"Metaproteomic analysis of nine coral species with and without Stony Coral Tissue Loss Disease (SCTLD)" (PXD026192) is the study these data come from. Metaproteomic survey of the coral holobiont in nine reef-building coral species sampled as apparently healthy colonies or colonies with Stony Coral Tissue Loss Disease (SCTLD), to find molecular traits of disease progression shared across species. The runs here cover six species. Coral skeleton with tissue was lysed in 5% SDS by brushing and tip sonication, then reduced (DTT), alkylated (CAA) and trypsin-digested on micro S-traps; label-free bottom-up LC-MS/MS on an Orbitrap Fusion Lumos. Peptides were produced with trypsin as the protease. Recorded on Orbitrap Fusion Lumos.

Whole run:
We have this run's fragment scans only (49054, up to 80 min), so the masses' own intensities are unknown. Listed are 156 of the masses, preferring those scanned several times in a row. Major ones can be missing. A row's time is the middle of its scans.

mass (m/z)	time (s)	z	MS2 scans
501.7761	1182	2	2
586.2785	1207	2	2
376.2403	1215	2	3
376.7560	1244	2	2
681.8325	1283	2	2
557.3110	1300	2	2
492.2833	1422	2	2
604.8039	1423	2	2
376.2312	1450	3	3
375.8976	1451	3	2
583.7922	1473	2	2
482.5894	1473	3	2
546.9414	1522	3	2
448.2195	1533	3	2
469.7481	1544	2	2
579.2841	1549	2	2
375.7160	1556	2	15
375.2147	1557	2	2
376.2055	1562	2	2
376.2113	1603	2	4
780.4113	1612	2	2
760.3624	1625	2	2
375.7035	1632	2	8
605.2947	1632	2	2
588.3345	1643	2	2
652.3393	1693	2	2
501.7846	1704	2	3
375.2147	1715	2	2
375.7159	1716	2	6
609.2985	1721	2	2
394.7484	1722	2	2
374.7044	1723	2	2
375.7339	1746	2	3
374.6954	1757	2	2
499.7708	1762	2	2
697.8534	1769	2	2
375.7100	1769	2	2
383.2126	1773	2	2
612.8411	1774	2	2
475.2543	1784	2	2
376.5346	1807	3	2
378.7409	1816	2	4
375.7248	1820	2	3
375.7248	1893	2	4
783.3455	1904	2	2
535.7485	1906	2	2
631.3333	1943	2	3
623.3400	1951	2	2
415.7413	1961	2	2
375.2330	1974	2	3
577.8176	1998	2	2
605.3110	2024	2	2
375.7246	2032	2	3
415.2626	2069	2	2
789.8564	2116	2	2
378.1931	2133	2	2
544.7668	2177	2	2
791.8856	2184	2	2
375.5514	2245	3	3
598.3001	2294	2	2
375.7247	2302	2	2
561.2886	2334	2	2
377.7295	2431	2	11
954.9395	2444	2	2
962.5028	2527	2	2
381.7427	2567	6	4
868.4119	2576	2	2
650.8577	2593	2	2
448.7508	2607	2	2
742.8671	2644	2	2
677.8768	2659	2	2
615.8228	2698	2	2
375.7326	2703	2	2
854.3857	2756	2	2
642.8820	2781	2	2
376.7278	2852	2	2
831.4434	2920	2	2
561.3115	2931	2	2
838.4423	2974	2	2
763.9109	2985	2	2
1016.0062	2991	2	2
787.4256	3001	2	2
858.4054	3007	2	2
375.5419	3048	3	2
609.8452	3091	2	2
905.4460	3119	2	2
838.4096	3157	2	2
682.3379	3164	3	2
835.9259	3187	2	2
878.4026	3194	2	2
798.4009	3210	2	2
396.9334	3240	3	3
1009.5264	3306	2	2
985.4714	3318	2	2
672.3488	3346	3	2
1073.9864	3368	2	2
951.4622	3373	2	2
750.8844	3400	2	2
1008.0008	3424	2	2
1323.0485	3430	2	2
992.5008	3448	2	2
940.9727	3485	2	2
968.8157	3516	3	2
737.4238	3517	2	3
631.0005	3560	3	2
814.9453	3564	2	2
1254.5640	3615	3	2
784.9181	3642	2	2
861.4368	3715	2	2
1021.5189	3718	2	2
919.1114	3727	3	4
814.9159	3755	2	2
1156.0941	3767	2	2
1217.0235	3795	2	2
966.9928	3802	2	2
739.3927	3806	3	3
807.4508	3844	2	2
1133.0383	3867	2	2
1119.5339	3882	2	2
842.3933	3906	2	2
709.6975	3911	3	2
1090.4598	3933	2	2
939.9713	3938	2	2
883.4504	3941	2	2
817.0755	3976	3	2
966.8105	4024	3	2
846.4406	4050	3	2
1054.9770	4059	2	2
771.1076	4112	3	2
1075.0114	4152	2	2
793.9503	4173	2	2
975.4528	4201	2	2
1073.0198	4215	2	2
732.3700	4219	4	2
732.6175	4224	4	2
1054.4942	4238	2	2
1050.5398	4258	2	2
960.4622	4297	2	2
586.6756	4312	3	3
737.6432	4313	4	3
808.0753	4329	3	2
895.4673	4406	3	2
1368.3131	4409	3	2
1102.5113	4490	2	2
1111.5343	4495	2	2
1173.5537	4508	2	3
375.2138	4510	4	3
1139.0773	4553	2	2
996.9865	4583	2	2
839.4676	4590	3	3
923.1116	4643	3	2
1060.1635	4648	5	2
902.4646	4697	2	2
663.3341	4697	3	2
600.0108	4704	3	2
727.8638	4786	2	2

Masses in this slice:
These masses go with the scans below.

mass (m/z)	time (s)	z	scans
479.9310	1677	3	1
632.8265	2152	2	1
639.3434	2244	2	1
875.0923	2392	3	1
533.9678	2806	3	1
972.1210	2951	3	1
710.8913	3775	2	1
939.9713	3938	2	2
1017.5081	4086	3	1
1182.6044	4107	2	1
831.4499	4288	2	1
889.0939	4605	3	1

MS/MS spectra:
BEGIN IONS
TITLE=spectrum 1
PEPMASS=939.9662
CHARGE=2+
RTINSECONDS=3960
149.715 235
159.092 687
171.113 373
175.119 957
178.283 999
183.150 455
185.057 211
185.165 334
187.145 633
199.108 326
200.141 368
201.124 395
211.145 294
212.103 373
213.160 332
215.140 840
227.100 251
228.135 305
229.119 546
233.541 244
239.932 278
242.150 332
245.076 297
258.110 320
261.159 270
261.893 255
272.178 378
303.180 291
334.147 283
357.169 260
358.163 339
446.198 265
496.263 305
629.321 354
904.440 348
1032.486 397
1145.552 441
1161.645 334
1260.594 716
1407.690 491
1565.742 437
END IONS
Candidates, best first:
1. TLVSAFDLQSFGYFQR (0.90)
Matched peaks:
y1: 175.119
a2: 187.145
b2: 215.140
y2: 303.180
y7: 904.440
y8: 1032.486
y9: 1145.552
y10: 1260.594
y11: 1407.690
y13: 1565.742

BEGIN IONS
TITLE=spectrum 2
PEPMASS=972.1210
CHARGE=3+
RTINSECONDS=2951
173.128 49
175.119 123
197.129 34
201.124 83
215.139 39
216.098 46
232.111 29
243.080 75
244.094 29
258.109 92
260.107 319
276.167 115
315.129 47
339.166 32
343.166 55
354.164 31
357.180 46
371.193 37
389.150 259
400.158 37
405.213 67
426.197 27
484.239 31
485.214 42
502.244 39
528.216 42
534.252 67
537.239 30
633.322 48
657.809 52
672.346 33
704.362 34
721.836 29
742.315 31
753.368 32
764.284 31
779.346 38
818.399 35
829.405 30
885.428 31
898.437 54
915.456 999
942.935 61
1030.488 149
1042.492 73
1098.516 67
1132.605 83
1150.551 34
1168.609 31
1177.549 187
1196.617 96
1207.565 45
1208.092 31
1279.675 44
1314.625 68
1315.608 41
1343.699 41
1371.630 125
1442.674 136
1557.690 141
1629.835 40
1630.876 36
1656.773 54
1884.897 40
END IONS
Candidates, best first:
1. MQELNSQAQDLVDAGHFDPNAVEETR (0.99)
Matched peaks:
y1: 175.119
int(SQ): 216.098
a2: 232.111
b2-NH3: 243.080
int(QD): 244.094
int(QE): 258.109
b2: 260.107
y2: 276.167
int(AQD): 315.129
int(ELN-H2O): 339.166
int(ELN): 357.180
int(QEL): 371.193
b3: 389.150
y3: 405.213
b4-NH3: 485.214
y4: 534.252
y5: 633.322
y11 2+: 657.809
y6: 704.362
y13 2+: 721.836
y14 2+: 779.346
y7: 818.399
y16 2+: 885.428
y8-NH3: 898.437
y8: 915.456
b17 2+: 942.935
y9: 1030.488
y19 2+: 1042.492
y10: 1177.549
y11: 1314.625
y12: 1371.630
y13: 1442.674
y14: 1557.690
y15: 1656.773
y17: 1884.897

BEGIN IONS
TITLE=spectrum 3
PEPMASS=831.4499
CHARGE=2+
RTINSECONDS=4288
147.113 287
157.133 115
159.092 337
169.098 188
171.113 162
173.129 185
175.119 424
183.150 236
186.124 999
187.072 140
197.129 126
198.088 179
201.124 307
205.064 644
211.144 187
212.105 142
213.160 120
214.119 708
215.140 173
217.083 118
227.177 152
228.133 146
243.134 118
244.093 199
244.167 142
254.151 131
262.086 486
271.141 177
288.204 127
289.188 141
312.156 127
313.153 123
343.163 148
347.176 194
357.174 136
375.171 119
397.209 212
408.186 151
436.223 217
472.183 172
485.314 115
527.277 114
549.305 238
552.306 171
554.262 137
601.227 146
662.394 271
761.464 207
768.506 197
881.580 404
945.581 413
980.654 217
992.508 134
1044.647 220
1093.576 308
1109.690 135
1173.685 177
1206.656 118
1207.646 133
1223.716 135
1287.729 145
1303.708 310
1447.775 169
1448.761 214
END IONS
Candidates, best first:
1. M[Oxidation]GGLNEVLAVLLM[Oxidation]AAK (0.90)
Matched peaks:
y1: 147.113
b3-CH4SO: 198.088
y2-NH3: 201.124
b2: 205.064
int(GGL): 228.133
b3: 262.086
y3: 289.188
int(NEV): 343.163
a4: 347.176
b4: 375.171
y4: 436.223
b5-NH3: 472.183
y5: 549.305
b6-CH4SO: 554.262
b6-NH3: 601.227
y6: 662.394
y7: 761.464
y9-CH4SO: 881.580
y9: 945.581
y10-CH4SO: 980.654
y10: 1044.647
y11-CH4SO: 1109.690
y11: 1173.685
y12: 1287.729

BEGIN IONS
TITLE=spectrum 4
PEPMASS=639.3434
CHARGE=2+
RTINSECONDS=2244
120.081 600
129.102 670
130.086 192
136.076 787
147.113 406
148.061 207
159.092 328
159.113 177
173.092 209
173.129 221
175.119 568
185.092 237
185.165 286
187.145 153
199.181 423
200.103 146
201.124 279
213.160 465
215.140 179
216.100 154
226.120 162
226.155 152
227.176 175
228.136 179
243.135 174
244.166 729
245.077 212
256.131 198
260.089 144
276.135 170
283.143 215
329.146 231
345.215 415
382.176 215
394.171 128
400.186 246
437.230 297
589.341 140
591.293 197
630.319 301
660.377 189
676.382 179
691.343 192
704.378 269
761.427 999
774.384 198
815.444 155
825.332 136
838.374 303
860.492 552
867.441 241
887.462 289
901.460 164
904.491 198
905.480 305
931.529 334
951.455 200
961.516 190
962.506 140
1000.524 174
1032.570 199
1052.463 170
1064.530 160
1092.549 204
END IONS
Candidates, best first:
1. SGTTAVTAMITPK (0.99)
Matched peaks:
y1-H2O: 129.102
y1-NH3: 130.086
y1: 147.113
y2-H2O: 226.155
y2: 244.166
b4-H2O: 329.146
y3: 345.215
b5-H2O: 400.186
y5: 589.341
y6: 660.377
y7: 761.427
y8: 860.492
y9: 931.529
y10: 1032.570

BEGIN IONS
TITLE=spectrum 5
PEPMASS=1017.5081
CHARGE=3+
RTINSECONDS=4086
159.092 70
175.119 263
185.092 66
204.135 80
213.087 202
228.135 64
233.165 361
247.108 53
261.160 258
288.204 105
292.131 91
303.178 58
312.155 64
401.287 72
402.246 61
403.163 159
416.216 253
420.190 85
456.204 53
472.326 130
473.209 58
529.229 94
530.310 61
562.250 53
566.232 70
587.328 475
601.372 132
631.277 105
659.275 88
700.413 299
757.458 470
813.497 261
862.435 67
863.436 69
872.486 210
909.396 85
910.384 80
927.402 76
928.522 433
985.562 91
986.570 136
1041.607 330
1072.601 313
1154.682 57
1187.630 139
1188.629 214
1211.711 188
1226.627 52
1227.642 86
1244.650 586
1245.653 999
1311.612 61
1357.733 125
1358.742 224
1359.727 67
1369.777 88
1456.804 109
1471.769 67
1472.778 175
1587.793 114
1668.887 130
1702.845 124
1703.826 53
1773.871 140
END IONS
Candidates, best first:
1. ANASMTKQEGFLADDNLGDSLDGVEALIR (0.90)
Matched peaks:
y1: 175.119
y2: 288.204
y3: 401.287
y4: 472.326
y5: 601.372
y7: 757.458
y8: 872.486
y9: 985.562
y10: 1072.601
y11: 1187.630
y12: 1244.650
y13: 1357.733
y14: 1471.769

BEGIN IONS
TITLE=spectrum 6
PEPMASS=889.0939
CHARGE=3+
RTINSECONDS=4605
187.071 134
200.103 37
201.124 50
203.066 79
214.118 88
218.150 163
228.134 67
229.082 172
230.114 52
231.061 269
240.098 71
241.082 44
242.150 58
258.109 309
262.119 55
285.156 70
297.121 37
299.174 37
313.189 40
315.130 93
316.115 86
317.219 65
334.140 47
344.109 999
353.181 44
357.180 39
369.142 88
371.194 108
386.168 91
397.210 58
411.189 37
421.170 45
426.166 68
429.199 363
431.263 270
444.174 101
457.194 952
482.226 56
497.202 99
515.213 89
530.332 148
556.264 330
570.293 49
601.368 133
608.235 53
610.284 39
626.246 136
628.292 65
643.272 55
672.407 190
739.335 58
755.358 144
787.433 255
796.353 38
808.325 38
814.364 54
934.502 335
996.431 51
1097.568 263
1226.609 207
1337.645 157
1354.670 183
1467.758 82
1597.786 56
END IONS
Candidates, best first: not identified

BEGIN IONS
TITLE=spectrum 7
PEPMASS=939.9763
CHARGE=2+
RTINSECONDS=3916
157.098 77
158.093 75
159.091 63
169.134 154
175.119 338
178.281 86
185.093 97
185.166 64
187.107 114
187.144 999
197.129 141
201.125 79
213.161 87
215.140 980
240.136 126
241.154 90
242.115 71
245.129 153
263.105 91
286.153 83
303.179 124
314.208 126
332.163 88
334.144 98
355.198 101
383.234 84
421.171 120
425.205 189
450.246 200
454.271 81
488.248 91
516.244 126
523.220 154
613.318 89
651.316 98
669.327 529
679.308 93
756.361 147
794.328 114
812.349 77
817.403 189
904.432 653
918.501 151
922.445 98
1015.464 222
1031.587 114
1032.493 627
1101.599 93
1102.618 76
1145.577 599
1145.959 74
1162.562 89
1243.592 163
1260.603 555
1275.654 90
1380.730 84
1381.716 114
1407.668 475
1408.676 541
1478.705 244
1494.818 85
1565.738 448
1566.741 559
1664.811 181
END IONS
Same precursor as scan 1. Shared peaks include that scan's y1, y2, y7, y8, y9, y10, y11 and y13.
Candidates, best first:
1. TLVSAFDLQSFGYFQR (0.99)
Matched peaks:
y1-NH3: 158.093
y1: 175.119
int(LV-CO): 185.166
int(VS): 187.107
a2: 187.144
b2-H2O: 197.129
int(LV): 213.161
b2: 215.140
int(FD): 263.105
y2-NH3: 286.153
y2: 303.179
b3: 314.208
b4-H2O: 383.234
int(SAFD): 421.171
y3: 450.246
b5-H2O: 454.271
y6: 817.403
y7: 904.432
y8-NH3: 1015.464
y8: 1032.493
y9: 1145.577
y10: 1260.603
y11: 1407.668
y11 13C: 1408.676
y12: 1478.705
y13: 1565.738
y13 13C: 1566.741
y14: 1664.811

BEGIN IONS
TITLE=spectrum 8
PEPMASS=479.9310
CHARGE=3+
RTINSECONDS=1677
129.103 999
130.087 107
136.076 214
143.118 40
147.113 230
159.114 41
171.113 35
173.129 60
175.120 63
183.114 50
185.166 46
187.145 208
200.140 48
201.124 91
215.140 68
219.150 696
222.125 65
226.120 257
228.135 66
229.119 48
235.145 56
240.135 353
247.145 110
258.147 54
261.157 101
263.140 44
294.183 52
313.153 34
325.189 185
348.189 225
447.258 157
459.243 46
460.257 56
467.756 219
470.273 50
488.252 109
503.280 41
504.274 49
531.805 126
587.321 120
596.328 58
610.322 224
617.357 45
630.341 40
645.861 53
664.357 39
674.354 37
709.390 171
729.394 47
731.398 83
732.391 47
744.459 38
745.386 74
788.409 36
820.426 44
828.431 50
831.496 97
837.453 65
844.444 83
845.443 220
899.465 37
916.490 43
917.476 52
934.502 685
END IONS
Candidates, best first:
1. FVEKPQVYVSNK (0.99)
Matched peaks:
y1-H2O: 129.103
y1-NH3: 130.087
Imm-Y: 136.076
y1: 147.113
int(QV-CO): 200.140
int(VE-CO): 201.124
a2: 219.150
int(PQ): 226.120
int(QV): 228.135
int(VE): 229.119
int(VY-CO): 235.145
int(EK-H2O): 240.135
b2: 247.145
int(EK): 258.147
y2: 261.157
int(VY): 263.140
int(PQV): 325.189
y3: 348.189
y4: 447.258
y8-NH3 2+: 459.243
y8 2+: 467.756
int(PQVY): 488.252
y9 2+: 531.805
y10-H2O 2+: 587.321
y10 2+: 596.328
y5: 610.322
y11 2+: 645.861
int(PQVYVS): 674.354
y6: 709.390
b6: 729.394
y7-NH3: 820.426
y7: 837.453
y8-H2O: 916.490
y8-NH3: 917.476
y8: 934.502

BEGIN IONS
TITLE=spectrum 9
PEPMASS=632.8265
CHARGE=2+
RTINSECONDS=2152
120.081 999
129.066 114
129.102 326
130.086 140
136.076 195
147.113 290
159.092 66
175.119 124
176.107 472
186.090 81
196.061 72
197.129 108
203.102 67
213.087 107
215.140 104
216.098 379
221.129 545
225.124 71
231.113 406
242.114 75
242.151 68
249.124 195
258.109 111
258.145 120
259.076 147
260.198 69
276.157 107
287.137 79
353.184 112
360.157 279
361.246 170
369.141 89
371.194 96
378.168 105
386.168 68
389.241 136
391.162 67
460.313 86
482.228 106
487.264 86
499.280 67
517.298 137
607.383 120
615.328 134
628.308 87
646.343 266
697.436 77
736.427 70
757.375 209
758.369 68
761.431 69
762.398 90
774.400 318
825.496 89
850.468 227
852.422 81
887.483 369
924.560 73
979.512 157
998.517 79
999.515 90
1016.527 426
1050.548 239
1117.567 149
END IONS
Candidates, best first:
1. FTEIQEQLEK (0.99)
Matched peaks:
Imm-F: 120.081
y1-H2O: 129.102
y1-NH3: 130.086
y1: 147.113
a2: 221.129
b2-H2O: 231.113
int(IQ): 242.151
b2: 249.124
int(QE): 258.109
y2-H2O: 258.145
y2: 276.157
int(EIQ-H2O): 353.184
b3-H2O: 360.157
int(EIQ): 371.194
b3: 378.168
int(QEQ): 386.168
y3: 389.241
y4: 517.298
y5: 646.343
y6-NH3: 757.375
y6: 774.400
y7: 887.483
y8-H2O: 998.517
y8-H2O 13C: 999.515
y8: 1016.527
y9: 1117.567

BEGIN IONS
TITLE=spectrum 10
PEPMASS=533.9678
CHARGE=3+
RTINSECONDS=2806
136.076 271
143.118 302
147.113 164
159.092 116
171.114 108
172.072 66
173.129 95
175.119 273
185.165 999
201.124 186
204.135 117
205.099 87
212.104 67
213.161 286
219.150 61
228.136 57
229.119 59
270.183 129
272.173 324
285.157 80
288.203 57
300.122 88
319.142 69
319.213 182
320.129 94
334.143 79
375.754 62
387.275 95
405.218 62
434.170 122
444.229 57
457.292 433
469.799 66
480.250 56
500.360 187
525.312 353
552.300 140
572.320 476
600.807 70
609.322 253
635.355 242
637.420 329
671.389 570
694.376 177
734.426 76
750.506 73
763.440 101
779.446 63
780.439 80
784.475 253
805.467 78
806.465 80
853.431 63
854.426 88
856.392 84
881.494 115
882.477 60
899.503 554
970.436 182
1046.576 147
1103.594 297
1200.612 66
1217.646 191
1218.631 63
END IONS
Candidates, best first:
1. LVGINGFDIVDGKPR (0.99)
Matched peaks:
int(GI-CO): 143.118
int(GI): 171.114
int(NG): 172.072
y1: 175.119
a2: 185.165
int(DI-CO): 201.124
int(GF): 205.099
b2: 213.161
int(IN): 228.136
int(DI): 229.119
b3: 270.183
y2: 272.173
int(GIN): 285.157
int(NGF): 319.142
int(GFD): 320.129
int(NGFD): 434.170
y4: 457.292
y10 2+: 552.300
y5: 572.320
y11-NH3 2+: 600.807
y11 2+: 609.322
y6: 671.389
y13 2+: 694.376
y7: 784.475
y8-H2O: 881.494
y8-NH3: 882.477
y8: 899.503
y9: 1046.576
y10: 1103.594
y11: 1217.646

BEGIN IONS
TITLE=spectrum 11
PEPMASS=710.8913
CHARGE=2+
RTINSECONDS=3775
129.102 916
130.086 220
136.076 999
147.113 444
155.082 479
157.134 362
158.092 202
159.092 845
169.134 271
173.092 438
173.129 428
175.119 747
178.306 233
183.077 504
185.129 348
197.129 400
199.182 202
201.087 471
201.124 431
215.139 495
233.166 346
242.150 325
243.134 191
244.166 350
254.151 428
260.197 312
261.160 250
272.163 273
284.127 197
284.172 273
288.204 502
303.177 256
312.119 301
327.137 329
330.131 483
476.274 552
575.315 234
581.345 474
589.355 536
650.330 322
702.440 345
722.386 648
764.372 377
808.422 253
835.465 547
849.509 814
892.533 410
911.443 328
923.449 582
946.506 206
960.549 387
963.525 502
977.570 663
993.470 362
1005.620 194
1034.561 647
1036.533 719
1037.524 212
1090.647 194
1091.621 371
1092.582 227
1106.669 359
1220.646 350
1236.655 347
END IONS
Candidates, best first:
1. EAEIQFILSEIK isolated at M+1 (0.99)
Matched peaks:
y1-H2O: 129.102
y1-NH3: 130.086
y1: 147.113
a2: 173.092
b2-H2O: 183.077
b2: 201.087
y2: 260.197
b3-H2O: 312.119
b3: 330.131
y4: 476.274
y5: 589.355
y6: 702.440
y7: 849.509
y8-NH3: 960.549
y8: 977.570
y9: 1090.647

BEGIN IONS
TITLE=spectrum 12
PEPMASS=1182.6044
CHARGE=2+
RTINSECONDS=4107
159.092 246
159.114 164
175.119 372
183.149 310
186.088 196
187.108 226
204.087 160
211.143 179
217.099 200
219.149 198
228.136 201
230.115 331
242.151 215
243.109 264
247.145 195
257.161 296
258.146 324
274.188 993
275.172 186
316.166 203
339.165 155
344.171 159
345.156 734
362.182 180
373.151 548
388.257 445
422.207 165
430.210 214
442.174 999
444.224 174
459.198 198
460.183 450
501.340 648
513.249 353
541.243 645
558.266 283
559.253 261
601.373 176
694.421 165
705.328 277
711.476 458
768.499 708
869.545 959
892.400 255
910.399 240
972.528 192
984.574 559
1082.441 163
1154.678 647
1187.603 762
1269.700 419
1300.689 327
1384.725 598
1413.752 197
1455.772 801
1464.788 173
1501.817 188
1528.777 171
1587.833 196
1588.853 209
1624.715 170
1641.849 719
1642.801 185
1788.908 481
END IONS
Candidates, best first:
1. QGGFSVFWADDGLDTGPILLQK (0.99)
Matched peaks:
Imm-W: 159.092
int(SV-CO): 159.114
int(PI-CO): 183.149
b2: 186.088
int(SV): 187.108
int(PI): 211.143
int(VF-CO): 219.149
int(LQ): 242.151
b3: 243.109
int(VF): 247.145
y2-H2O: 257.161
y2-NH3: 258.146
y2: 275.172
b4-NH3: 373.151
y3: 388.257
b5-H2O: 459.198
b5-NH3: 460.183
y4: 501.340
b6-H2O: 558.266
b6-NH3: 559.253
y6: 711.476
y7: 768.499
y8: 869.545
b8-NH3: 892.400
y9: 984.574
y11: 1154.678
y12: 1269.700
y13: 1384.725
y14: 1455.772
y15: 1641.849
y16: 1788.908

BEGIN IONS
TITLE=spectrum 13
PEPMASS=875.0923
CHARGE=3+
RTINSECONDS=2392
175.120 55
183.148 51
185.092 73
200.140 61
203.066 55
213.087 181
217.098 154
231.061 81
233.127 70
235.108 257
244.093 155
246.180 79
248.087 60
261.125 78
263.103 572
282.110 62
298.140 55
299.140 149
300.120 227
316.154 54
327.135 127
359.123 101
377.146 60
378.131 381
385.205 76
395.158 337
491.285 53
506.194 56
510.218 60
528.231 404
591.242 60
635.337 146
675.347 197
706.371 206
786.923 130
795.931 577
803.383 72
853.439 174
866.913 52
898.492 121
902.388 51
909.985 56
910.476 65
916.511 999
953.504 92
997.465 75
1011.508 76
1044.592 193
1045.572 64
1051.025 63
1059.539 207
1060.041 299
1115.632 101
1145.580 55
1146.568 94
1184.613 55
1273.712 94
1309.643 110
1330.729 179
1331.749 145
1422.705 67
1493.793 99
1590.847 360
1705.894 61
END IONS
Candidates, best first:
1. GFPGYMYTDLATIYERAGRVEGR isolated at M+1 (0.55)
Matched peaks:
y1: 175.120
y14-H2O 2+: 786.923
y14 2+: 795.931
y15 2+: 853.439
y18 2+: 1051.025
y14: 1590.847
y15: 1705.894

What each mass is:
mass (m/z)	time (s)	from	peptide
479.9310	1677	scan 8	FVEKPQVYVSNK
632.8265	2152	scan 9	FTEIQEQLEK
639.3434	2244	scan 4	SGTTAVTAMITPK
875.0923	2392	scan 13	GFPGYMYTDLATIYERAGRVEGR isolated at M+1 (uncertain)
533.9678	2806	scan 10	LVGINGFDIVDGKPR
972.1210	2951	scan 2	MQELNSQAQDLVDAGHFDPNAVEETR
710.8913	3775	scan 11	EAEIQFILSEIK isolated at M+1
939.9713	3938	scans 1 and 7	TLVSAFDLQSFGYFQR
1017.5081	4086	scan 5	ANASMTKQEGFLADDNLGDSLDGVEALIR
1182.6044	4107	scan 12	QGGFSVFWADDGLDTGPILLQK
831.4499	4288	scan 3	M[Oxidation]GGLNEVLAVLLM[Oxidation]AAK
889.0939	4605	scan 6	unassigned